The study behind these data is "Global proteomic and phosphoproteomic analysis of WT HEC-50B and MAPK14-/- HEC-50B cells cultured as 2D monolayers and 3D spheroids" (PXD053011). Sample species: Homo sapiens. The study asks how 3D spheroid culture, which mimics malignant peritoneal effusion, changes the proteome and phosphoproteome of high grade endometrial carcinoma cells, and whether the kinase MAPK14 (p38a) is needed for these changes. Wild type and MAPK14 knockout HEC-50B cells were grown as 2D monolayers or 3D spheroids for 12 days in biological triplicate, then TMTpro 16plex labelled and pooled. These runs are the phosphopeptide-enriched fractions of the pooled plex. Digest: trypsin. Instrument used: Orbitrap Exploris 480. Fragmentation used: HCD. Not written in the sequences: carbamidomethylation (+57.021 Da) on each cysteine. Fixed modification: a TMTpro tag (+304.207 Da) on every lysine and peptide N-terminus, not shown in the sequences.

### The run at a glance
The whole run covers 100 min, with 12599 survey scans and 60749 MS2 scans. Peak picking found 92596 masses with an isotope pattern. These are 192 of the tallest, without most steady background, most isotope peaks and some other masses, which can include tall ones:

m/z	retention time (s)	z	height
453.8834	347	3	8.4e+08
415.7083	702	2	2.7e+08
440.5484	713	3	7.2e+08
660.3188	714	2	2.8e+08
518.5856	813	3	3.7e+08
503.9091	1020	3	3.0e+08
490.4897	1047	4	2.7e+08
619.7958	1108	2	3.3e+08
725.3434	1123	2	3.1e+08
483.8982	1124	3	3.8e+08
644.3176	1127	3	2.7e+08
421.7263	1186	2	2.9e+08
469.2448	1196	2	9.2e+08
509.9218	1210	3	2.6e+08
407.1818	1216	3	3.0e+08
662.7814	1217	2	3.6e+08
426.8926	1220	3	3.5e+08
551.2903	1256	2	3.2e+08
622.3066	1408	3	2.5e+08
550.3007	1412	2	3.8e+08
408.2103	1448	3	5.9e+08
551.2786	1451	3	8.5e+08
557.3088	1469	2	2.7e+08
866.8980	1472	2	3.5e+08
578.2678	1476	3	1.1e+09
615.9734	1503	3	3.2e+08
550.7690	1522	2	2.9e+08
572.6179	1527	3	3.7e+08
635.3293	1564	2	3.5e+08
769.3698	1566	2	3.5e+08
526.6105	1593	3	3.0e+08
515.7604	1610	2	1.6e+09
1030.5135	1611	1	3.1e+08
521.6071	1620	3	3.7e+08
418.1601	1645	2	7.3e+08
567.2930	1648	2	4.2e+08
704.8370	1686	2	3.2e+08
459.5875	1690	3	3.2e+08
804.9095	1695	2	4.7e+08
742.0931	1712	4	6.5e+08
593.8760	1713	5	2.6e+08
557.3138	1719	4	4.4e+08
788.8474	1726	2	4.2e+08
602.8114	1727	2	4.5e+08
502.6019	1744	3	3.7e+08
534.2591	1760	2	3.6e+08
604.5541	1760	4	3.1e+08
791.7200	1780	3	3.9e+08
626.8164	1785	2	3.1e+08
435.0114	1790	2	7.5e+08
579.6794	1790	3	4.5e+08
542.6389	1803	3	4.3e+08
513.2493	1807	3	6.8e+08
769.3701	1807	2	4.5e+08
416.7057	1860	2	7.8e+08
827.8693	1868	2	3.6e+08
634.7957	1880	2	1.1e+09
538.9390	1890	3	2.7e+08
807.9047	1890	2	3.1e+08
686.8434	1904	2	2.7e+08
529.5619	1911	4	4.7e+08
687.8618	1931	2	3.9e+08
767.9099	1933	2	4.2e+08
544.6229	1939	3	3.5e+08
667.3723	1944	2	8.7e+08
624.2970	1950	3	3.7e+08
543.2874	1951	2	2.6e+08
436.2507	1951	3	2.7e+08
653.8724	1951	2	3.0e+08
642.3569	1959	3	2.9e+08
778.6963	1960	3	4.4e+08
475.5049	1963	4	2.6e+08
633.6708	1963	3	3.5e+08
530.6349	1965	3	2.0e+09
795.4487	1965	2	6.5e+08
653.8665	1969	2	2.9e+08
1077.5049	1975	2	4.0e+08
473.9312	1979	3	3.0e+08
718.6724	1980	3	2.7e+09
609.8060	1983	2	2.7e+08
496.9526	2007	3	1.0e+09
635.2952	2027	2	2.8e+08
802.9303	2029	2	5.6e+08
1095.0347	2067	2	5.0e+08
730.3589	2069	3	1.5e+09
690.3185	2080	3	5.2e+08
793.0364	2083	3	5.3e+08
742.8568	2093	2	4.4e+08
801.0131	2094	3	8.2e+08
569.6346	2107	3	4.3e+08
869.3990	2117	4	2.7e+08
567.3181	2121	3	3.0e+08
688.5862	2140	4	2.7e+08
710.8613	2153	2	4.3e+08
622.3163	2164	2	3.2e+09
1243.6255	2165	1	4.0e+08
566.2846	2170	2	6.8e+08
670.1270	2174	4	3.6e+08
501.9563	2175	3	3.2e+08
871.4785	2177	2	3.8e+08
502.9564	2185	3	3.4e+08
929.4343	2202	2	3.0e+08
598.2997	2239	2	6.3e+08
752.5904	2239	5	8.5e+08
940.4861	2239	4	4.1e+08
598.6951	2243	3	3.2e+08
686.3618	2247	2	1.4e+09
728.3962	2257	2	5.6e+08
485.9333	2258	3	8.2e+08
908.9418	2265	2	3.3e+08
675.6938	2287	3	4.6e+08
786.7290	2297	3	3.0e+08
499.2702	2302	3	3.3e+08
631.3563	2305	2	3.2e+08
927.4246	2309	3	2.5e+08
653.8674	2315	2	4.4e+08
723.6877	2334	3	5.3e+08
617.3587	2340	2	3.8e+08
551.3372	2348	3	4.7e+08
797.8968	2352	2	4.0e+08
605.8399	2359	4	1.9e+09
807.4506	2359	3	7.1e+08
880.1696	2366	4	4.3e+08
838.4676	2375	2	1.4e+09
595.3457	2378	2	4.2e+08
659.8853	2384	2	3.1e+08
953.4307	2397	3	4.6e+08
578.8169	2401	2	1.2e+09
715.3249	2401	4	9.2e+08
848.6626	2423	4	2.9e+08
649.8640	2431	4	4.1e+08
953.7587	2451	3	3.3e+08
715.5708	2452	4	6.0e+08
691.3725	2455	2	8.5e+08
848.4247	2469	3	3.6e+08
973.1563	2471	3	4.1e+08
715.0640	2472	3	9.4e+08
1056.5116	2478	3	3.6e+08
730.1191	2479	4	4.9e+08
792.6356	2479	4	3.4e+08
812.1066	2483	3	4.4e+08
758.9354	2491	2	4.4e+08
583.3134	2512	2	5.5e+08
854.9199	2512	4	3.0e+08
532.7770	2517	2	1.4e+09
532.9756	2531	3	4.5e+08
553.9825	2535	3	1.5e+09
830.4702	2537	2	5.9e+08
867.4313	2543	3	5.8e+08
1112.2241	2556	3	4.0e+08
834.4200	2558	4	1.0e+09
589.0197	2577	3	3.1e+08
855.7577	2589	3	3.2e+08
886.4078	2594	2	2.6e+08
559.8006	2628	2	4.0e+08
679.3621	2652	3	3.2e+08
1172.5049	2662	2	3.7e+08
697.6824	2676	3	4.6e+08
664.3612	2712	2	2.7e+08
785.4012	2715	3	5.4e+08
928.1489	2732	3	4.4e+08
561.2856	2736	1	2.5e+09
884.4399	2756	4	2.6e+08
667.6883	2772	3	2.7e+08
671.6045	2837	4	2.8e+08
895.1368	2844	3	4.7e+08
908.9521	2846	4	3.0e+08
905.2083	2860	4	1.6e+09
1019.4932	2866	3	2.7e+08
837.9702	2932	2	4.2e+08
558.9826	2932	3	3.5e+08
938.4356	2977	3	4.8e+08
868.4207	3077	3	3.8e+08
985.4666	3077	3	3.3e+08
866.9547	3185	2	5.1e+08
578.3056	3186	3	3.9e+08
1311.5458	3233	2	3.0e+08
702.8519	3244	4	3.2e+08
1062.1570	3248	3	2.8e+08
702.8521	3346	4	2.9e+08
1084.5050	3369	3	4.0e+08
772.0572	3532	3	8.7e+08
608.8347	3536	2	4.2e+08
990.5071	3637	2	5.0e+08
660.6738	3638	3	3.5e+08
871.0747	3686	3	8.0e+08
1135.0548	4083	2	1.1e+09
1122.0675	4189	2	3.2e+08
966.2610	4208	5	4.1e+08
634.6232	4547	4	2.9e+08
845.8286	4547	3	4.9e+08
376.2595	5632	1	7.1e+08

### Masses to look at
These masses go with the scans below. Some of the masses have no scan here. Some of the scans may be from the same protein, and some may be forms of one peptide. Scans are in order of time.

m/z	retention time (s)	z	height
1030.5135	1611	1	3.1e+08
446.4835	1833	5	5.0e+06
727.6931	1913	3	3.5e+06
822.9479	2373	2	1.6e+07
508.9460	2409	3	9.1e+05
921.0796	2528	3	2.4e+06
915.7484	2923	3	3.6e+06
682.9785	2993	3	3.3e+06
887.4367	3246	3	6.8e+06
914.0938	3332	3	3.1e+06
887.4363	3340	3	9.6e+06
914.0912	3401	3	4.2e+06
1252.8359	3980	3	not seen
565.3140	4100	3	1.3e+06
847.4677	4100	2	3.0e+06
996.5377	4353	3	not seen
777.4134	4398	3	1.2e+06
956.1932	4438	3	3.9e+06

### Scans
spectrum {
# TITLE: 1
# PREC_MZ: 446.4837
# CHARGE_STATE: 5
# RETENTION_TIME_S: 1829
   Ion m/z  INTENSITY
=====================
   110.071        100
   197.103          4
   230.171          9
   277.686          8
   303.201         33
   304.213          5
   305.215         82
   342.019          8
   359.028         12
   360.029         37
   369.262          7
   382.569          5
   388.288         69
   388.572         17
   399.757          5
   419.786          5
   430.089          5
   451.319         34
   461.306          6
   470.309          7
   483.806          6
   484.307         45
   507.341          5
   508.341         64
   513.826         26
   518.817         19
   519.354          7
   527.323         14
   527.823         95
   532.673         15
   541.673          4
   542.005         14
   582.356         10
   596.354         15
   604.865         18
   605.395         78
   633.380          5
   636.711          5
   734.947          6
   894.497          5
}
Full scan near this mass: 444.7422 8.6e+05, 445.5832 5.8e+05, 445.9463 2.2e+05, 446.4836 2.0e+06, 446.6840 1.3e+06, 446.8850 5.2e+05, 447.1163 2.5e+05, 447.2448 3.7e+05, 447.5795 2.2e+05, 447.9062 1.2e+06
Annotated peaks: 451.319 y1, 508.341 y2, 605.395 y3, 303.201 y3 2+, 519.354 y4 2+, 369.262 b1 2+, 419.786 b2 2+, 484.307 b3 2+, 527.823 b4 2+, 596.354 b5 2+, 542.005 b6 3+, 518.817 b4-H2O 2+, 110.071 Imm-H, 305.215 cleaved tag
Possible sequences:
#1 KTESHKPGK (secure, 99%)

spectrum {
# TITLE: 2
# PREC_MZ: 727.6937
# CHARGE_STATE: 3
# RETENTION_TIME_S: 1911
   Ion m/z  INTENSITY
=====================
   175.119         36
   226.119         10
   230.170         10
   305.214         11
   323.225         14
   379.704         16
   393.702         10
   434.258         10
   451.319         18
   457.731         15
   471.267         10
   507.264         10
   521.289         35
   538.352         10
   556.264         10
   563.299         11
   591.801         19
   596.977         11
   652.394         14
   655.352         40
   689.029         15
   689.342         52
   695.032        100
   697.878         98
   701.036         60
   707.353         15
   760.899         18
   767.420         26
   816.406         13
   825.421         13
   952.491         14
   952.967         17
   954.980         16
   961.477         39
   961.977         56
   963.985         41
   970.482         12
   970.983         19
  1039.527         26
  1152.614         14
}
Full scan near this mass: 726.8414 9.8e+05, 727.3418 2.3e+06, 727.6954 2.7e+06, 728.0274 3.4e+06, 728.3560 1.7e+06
Annotated peaks: 175.119 y1, 471.267 y4, 655.352 y6, 697.878 y13 2+, 434.258 b1, 563.299 b2, 952.491 y9-NH3, 1039.527 y10-NH3, 1152.614 y11-NH3, 760.899 y15-H3PO4 2+, 825.421 y16-H3PO4 2+, 689.342 b4-H3PO4, 695.032 parent-H3PO4 3+, 226.119 PQ internal, 305.214 cleaved tag
Possible sequences:
#1 EEGS(+79.97)PQLSSARPSPAQR (probable, 90%)

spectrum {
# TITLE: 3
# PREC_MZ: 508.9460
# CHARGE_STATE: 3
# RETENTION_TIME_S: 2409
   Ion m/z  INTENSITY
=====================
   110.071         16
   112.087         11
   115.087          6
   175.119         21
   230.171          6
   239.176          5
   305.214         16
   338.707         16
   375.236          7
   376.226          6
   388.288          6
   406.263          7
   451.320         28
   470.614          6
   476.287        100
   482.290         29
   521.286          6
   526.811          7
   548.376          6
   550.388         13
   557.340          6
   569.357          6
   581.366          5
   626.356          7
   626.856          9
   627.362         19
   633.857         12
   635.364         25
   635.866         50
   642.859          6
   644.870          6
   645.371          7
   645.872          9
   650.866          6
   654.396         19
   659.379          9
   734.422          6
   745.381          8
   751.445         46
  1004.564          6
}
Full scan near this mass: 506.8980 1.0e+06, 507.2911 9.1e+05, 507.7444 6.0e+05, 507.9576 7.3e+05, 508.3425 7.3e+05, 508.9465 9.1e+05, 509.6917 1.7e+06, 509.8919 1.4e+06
Annotated peaks: 175.119 y1, 375.236 y3, 406.263 b1, 338.707 b3 2+, 557.340 y5-H3PO4, 654.396 y6-H3PO4, 751.445 y7-H3PO4, 376.226 y7-H3PO4 2+, 659.379 b3-NH3, 526.811 b7-H3PO4 2+, 476.287 parent-H3PO4 3+, 112.087 Imm-R-NH3, 305.214 cleaved tag
Possible sequences:
#1 TNRPPLS(+79.97)LSR (probable, 90%)

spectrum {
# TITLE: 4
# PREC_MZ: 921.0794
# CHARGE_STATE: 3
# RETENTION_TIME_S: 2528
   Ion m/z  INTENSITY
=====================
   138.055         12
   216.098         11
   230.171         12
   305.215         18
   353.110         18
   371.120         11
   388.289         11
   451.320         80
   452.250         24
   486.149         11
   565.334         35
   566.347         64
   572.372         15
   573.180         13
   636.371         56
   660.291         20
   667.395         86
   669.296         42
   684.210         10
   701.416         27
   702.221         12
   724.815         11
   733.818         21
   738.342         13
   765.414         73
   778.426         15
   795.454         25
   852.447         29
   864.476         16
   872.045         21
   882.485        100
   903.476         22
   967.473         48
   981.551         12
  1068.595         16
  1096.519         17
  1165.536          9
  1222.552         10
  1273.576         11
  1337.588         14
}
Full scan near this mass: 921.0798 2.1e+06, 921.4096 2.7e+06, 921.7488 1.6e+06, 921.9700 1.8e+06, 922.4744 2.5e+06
Annotated peaks: 451.320 y1, 566.347 y2, 667.395 y3, 795.454 y4, 882.485 y5, 981.551 y6, 1068.595 y7, 452.250 b1, 565.334 b2, 636.371 b3, 765.414 b4, 852.447 b5, 967.473 b6, 1096.519 b7, 778.426 y4-NH3, 864.476 y5-H2O, 572.372 b3-CH4SO, 701.416 b4-CH4SO, 903.476 b6-CH4SO, 1165.536 b8-H3PO4, 1222.552 b9-H3PO4, 1337.588 b10-H3PO4, 216.098 SQ internal, 305.215 cleaved tag
Possible sequences:
#1 M(+15.99)LAESDES(+79.97)GDEESVSQTDK (secure, 99%)

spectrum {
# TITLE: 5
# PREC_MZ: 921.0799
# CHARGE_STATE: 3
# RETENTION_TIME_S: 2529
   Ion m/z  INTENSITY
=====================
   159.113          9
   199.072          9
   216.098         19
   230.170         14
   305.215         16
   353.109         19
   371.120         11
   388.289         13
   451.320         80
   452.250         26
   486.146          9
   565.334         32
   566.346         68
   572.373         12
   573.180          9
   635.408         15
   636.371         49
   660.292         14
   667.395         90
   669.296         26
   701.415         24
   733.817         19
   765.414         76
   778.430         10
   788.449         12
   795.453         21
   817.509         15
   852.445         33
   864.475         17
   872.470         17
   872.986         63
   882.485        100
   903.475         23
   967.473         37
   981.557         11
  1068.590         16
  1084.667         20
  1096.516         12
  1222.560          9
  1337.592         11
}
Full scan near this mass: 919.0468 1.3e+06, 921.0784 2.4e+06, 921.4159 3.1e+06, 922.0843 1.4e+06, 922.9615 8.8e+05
The same precursor as scan 4 and at about the same time. Shared peaks include scan 4's b7, y1, y2, y3, y4, y5, y6 and y7.
Annotated peaks: 451.320 y1, 566.346 y2, 667.395 y3, 795.453 y4, 882.485 y5, 981.557 y6, 1068.590 y7, 452.250 b1, 565.334 b2, 636.371 b3, 765.414 b4, 852.445 b5, 967.473 b6, 1096.516 b7, 778.430 y4-NH3, 864.475 y5-H2O, 572.373 b3-CH4SO, 701.415 b4-CH4SO, 788.449 b5-CH4SO, 903.475 b6-CH4SO, 1222.560 b9-H3PO4, 1337.592 b10-H3PO4, 216.098 SQ internal, 305.215 cleaved tag
Possible sequences:
#1 M(+15.99)LAESDES(+79.97)GDEESVSQTDK (secure, 99%)

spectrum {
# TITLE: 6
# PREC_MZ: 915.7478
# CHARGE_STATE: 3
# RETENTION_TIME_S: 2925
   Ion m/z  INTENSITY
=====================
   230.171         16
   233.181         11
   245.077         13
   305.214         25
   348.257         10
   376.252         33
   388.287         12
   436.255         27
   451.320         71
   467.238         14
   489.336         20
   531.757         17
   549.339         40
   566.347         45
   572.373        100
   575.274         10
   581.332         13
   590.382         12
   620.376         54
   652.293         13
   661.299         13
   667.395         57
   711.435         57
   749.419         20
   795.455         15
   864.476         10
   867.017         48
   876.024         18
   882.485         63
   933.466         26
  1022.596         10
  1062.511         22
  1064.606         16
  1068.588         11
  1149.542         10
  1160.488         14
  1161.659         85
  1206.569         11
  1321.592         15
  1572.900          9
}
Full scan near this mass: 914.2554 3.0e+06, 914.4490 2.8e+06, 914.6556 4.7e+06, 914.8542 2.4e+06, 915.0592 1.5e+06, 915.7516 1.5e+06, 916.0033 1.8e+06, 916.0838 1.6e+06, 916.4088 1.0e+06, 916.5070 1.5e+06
Against scan 4, the neutral mass is about 15.99 Da lighter. The peaks in common include that scan's y1, y2, y3, y4, y5 and y7. Shifted by that mass: scan 4's b1 to 436.255, b2 to 549.339, b3 to 620.376, b4 to 749.419.
Annotated peaks: 451.320 y1, 566.347 y2, 667.395 y3, 795.455 y4, 882.485 y5, 1068.588 y7, 436.255 b1, 549.339 b2, 620.376 b3, 749.419 b4, 1160.488 b7, 864.476 y5-H2O, 933.466 b6-H3PO4, 1062.511 b7-H3PO4, 1149.542 b8-H3PO4, 1206.569 b9-H3PO4, 1321.592 b10-H3PO4, 245.077 DE internal, 305.214 cleaved tag
Possible sequences:
#1 MLAES(+79.97)DESGDEESVSQTDK (secure, 99%)

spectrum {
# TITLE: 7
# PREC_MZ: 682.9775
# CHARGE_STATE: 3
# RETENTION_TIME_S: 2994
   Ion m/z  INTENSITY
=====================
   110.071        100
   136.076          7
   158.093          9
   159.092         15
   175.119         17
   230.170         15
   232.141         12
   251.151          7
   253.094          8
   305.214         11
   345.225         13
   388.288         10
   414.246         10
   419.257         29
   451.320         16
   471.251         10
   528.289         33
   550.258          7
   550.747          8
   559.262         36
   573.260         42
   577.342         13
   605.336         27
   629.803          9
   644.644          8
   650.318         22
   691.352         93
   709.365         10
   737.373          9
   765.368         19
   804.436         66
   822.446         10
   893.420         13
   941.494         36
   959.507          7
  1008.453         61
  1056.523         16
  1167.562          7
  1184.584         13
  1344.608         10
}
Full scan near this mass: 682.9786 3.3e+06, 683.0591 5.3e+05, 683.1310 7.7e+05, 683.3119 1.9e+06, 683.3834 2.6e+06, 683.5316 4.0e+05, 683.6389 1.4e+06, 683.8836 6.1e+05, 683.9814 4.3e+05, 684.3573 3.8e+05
Annotated peaks: 175.119 y1, 232.141 y2, 345.225 y3, 419.257 b1, 605.336 b2, 765.368 b3, 893.420 b4, 1008.453 b5, 573.260 b6 2+, 629.803 b7 2+, 158.093 y1-NH3, 414.246 y4-H3PO4, 528.289 y5-H3PO4, 691.352 y6-H3PO4, 804.436 y7-H3PO4, 941.494 y8-H3PO4, 471.251 y8-H3PO4 2+, 1056.523 y9-H3PO4, 1184.584 y10-H3PO4, 1344.608 y11-H3PO4, 577.342 a2, 737.373 a3, 650.318 parent-H3PO4 3+, 251.151 HL internal, 253.094 DH internal, 110.071 Imm-H, 136.076 Imm-Y, 159.092 Imm-W, 305.214 cleaved tag
Possible sequences:
#1 NWCQDHLYNS(+79.97)LGR (secure, 99%)

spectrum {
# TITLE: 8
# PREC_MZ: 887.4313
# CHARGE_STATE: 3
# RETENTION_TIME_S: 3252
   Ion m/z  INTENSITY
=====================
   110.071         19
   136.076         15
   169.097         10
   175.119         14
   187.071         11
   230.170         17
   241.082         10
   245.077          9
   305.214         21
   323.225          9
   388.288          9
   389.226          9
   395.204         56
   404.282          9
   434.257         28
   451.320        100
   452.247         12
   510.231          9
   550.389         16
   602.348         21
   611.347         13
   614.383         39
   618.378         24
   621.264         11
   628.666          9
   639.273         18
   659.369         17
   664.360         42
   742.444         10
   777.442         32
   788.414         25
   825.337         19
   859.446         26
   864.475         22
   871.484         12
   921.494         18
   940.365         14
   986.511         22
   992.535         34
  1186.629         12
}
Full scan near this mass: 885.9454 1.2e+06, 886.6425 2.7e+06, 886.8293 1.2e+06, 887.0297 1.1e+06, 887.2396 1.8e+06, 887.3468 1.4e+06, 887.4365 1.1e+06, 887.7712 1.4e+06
Annotated peaks: 451.320 y1, 614.383 y2, 742.444 y3, 871.484 y4, 986.511 y5, 1186.629 y7, 664.360 b4, 777.442 b5, 864.475 b6, 921.494 b7, 992.535 b8, 245.077 DE internal, 136.076 Imm-Y, 305.214 cleaved tag
Possible sequences:
#1 TGSNISGASS(+79.97)DISLDEQYK (uncertain, 50%)
#2 TGSNISGAS(+79.97)SDISLDEQYK (uncertain, 40%)

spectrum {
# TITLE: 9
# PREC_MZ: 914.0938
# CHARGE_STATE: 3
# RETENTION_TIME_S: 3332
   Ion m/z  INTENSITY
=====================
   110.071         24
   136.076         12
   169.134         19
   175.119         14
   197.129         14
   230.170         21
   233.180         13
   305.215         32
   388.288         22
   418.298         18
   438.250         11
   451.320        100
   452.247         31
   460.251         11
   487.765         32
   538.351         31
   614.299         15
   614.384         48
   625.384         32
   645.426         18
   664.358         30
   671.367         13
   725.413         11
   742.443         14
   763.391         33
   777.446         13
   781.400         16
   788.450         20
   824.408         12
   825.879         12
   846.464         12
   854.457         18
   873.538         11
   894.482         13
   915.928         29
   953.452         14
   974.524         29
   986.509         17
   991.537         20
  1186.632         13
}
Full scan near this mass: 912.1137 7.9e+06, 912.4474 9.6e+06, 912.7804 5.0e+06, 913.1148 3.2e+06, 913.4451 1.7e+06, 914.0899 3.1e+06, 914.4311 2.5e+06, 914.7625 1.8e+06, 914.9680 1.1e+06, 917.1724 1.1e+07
Annotated peaks: 451.320 y1, 614.384 y2, 742.443 y3, 986.509 y5, 1186.632 y7, 664.358 b4, 777.446 b5, 725.413 y3-NH3, 854.457 y4-NH3, 825.879 y11-H2O 2+, 846.464 b6-H3PO4, 974.524 b8-H3PO4, 136.076 Imm-Y, 305.215 cleaved tag
Possible sequences:
#1 TGSNIS(+79.97)GASS(+79.97)DISLDEQYK (uncertain, 60%)
#2 TGSNIS(+79.97)GAS(+79.97)SDISLDEQYK (outside chance, 35%)
#3 TGSNIS(+79.97)GASSDIS(+79.97)LDEQYK (outside chance, 5%)

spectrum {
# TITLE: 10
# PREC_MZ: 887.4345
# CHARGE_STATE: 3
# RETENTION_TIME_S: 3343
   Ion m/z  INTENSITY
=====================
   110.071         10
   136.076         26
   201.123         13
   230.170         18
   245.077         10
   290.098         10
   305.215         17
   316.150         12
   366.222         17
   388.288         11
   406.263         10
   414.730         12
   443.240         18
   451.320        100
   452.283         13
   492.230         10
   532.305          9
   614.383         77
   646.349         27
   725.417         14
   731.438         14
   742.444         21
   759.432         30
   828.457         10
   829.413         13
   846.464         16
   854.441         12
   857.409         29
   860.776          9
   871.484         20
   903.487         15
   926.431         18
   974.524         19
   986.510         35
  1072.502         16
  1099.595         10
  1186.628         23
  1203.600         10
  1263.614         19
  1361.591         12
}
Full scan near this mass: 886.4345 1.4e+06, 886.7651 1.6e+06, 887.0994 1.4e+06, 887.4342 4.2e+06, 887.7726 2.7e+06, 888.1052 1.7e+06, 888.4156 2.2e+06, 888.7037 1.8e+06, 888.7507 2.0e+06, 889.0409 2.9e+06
Annotated peaks: 451.320 y1, 614.383 y2, 742.444 y3, 871.484 y4, 986.510 y5, 1099.595 y6, 1186.628 y7, 406.263 b1, 857.409 b5, 1072.502 b8, 1361.591 b11, 725.417 y3-NH3, 532.305 b3-H3PO4, 646.349 b4-H3PO4, 759.432 b5-H3PO4, 846.464 b6-H3PO4, 926.431 b6-H2O, 903.487 b7-H3PO4, 974.524 b8-H3PO4, 1263.614 b11-H3PO4, 829.413 a5, 201.123 IS internal, 245.077 DE internal, 290.098 SSD internal, 316.150 SDI internal, 136.076 Imm-Y, 305.215 cleaved tag
Possible sequences:
#1 TGS(+79.97)NISGASSDISLDEQYK (secure, 98%)

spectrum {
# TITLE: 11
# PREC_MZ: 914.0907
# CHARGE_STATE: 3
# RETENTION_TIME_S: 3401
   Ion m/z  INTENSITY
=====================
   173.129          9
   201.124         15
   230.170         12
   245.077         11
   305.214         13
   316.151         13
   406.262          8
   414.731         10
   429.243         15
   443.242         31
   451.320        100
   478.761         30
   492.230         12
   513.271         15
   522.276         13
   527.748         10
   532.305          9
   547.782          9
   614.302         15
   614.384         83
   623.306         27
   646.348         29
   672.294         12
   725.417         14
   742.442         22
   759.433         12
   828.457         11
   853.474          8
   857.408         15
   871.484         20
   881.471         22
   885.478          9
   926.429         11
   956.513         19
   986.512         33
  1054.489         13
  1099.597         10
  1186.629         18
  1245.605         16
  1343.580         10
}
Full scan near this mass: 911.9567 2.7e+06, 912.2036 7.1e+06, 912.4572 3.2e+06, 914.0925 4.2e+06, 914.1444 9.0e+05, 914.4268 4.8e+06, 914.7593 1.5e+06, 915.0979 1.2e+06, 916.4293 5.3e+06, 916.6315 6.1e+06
Relative to scan 10, the neutral mass is about 79.97 Da heavier. Shared peaks include scan 10's b5, y1, y2, y3, y4, y5, y6 and y7.
Annotated peaks: 451.320 y1, 614.384 y2, 742.442 y3, 871.484 y4, 986.512 y5, 1099.597 y6, 1186.629 y7, 406.262 b1, 857.408 b5, 725.417 y3-NH3, 853.474 y4-H2O, 532.305 b3-H3PO4, 646.348 b4-H3PO4, 759.433 b5-H3PO4, 926.429 b6-H3PO4, 1054.489 b8-H3PO4, 1343.580 b11-H3PO4, 173.129 IS-CO internal, 201.124 IS internal, 245.077 DE internal, 316.151 SDI internal, 305.214 cleaved tag
Possible sequences:
#1 TGS(+79.97)NIS(+79.97)GASSDISLDEQYK (secure, 98%)

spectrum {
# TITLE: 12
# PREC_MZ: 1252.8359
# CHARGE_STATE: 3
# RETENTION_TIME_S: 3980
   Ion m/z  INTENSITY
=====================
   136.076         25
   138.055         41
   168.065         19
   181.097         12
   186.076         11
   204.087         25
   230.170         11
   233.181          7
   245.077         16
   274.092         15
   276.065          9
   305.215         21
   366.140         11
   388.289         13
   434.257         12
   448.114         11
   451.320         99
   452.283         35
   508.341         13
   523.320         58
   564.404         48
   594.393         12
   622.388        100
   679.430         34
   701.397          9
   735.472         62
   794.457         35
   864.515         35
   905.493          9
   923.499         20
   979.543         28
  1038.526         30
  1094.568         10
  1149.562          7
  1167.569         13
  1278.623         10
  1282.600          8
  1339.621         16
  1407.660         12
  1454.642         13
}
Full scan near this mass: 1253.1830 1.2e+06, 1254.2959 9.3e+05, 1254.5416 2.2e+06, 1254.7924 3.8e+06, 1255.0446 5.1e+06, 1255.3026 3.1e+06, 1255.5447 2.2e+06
Annotated peaks: 451.320 y1, 564.404 y2, 679.430 y3, 794.457 y4, 923.499 y5, 1038.526 y6, 1167.569 y7, 1282.600 y8, 1339.621 y9, 1454.642 y10, 452.283 b1, 523.320 b2, 622.388 b3, 735.472 b4, 864.515 b5, 979.543 b6, 1094.568 b7, 905.493 y5-H2O, 1149.562 y7-H2O, 1278.623 b9-H3PO4, 1407.660 b10-H3PO4, 594.393 a3, 245.077 ED internal, 276.065 CD internal, 448.114 CDGD internal, 136.076 Imm-Y, 305.215 cleaved tag
Possible sequences:
#1 FAVIEDDS(+79.97)DEGGDDEYCDGDEDEDDLK selected as M+1 (secure, 99%)

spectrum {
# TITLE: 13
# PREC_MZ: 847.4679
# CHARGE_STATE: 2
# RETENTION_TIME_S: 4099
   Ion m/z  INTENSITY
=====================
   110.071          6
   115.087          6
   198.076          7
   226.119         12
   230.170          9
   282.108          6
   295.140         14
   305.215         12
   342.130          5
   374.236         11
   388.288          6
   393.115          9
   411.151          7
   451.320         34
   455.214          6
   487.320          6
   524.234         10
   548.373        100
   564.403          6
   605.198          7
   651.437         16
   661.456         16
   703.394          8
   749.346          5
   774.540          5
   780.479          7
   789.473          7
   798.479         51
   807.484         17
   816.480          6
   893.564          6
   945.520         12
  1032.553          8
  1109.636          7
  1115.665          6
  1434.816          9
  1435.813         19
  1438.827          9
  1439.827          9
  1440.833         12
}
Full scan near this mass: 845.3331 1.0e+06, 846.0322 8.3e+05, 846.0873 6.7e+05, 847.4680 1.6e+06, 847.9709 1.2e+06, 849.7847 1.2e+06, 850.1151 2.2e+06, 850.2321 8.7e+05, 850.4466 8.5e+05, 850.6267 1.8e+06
Annotated peaks: 451.320 y1, 564.403 y2, 651.437 y3, 780.479 y4, 893.564 y5, 1109.636 y7, 487.320 b2-H3PO4, 703.394 b4-H3PO4, 816.480 b5-H3PO4, 945.520 b6-H3PO4, 1032.553 b7-H3PO4, 798.479 parent-H3PO4 2+, 305.215 cleaved tag
Possible sequences:
#1 S(+79.97)LSELESLK (secure, 98%)

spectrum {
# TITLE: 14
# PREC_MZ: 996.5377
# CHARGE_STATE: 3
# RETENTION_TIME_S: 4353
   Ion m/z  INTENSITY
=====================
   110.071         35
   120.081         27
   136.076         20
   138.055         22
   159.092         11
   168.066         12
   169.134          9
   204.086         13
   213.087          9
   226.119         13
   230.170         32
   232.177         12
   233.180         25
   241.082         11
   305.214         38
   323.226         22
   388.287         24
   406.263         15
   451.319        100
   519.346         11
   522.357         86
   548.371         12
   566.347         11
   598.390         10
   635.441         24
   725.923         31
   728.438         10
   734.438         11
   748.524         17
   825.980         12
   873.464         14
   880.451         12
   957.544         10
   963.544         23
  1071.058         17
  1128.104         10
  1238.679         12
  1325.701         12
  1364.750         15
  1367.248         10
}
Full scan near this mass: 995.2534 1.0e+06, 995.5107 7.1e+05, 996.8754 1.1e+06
Annotated peaks: 451.319 y1, 522.357 y2, 635.441 y3, 748.524 y4, 1238.679 y8, 1325.701 y9, 406.263 b1, 519.346 b2, 725.923 b8-H3PO4 2+, 825.980 b10-H3PO4 2+, 1071.058 b14-H3PO4 2+, 963.544 parent-H3PO4 3+, 305.214 cleaved tag
Possible sequences:
#1 TLSS(+79.97)KVEDLSTCNDLIAK selected as M+1 (uncertain, 50%)
#2 TLS(+79.97)SKVEDLSTCNDLIAK selected as M+1 (uncertain, 45%)

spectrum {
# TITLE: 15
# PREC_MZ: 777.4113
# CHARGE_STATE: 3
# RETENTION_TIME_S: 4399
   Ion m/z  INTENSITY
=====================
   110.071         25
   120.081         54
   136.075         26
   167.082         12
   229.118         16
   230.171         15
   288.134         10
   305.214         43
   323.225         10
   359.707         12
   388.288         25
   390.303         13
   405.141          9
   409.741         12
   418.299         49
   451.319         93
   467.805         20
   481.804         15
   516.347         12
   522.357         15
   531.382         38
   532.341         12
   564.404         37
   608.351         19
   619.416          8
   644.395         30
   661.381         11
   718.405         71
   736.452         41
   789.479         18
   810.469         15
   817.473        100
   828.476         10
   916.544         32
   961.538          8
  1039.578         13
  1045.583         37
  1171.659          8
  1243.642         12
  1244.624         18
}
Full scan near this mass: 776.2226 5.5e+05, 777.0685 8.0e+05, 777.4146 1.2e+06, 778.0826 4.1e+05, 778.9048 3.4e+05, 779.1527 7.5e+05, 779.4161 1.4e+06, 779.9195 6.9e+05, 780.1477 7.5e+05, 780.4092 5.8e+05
Annotated peaks: 451.319 y1, 564.404 y2, 736.452 y4, 418.299 b1, 532.341 b2, 661.381 b3, 718.405 b4, 817.473 b5, 916.544 b6, 1045.583 b7, 1039.578 y7-H3PO4, 390.303 a1, 789.479 a5, 229.118 VE internal, 120.081 Imm-F, 136.075 Imm-Y, 305.214 cleaved tag
Possible sequences:
#1 LNEGVVEFAS(+79.97)YGDLK selected as M+1 (probable, 85%)

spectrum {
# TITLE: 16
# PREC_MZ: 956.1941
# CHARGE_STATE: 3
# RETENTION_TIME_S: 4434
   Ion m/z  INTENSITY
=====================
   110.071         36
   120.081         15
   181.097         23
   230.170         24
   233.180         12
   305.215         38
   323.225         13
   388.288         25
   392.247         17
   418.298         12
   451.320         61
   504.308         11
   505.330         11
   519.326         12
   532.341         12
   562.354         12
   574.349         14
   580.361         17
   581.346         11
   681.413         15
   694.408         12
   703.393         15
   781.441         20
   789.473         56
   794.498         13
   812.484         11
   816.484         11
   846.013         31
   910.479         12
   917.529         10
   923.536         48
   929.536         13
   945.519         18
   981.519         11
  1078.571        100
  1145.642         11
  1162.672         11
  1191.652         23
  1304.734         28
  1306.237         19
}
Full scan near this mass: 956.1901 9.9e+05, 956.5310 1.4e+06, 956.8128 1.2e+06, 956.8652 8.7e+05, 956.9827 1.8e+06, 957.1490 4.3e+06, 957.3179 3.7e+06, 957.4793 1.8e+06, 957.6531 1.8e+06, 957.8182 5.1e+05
Annotated peaks: 451.320 y1, 580.361 y2, 694.408 y3, 781.441 y4, 910.479 y5, 981.519 y6, 1078.571 y7, 1191.652 y8, 812.484 y9 2+, 392.247 b1, 505.330 b2, 562.354 y2-H2O, 574.349 b3-H3PO4, 703.393 b4-H3PO4, 816.484 b5-H3PO4, 945.519 b6-H3PO4, 1145.642 b8-H3PO4, 789.473 b9-H3PO4 2+, 846.013 b10-H3PO4 2+, 923.536 parent-H3PO4 3+, 305.215 cleaved tag
Possible sequences:
#1 SLS(+79.97)ELESLKLPAESNEK (secure, 99%)

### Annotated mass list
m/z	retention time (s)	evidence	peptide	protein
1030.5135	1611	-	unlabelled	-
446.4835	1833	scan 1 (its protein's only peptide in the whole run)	KTESHKPGK	H2AC21 (rests on one peptide)
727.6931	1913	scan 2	EEGS(+79.97)PQLSSARPSPAQR	PLEKHG1
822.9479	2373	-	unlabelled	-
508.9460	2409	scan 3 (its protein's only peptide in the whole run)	TNRPPLS(+79.97)LSR	RPL18 (rests on one peptide)
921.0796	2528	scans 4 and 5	M(+15.99)LAESDES(+79.97)GDEESVSQTDK	OSBP
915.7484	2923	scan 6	MLAES(+79.97)DESGDEESVSQTDK	OSBP
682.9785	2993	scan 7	NWCQDHLYNS(+79.97)LGR	PLEKHG1
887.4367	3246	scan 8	TGSNISGASS(+79.97)DISLDEQYK (site uncertain)	OSBP
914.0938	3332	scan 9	TGSNIS(+79.97)GASS(+79.97)DISLDEQYK (site uncertain)	OSBP
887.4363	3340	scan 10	TGS(+79.97)NISGASSDISLDEQYK	OSBP
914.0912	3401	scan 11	TGS(+79.97)NIS(+79.97)GASSDISLDEQYK	OSBP
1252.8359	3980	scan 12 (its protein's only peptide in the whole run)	FAVIEDDS(+79.97)DEGGDDEYCDGDEDEDDLK selected as M+1	IFIH1 (rests on one peptide)
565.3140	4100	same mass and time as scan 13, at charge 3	S(+79.97)LSELESLK	OSBP
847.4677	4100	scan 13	S(+79.97)LSELESLK	OSBP
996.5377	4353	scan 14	TLSS(+79.97)KVEDLSTCNDLIAK selected as M+1 (site uncertain)	OSBP
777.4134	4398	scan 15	LNEGVVEFAS(+79.97)YGDLK selected as M+1	SRSF5
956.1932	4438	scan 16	SLS(+79.97)ELESLKLPAESNEK	OSBP

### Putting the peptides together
- Scans 2 and 7: 2 peptides of Pleckstrin homology domain-containing family G member 1 (PLEKHG1, Q9ULL1). These scans cover residues 494-510 and 1156-1168 of its 1385 residues.
- Scans 4, 5, 6, 8, 9, 10, 11, 13, 14 and 16: 5 peptides of Oxysterol-binding protein 1 (OSBP, P22059). These scans cover residues 186-204, 213-230, 238-254 and 377-395 of its 807 residues.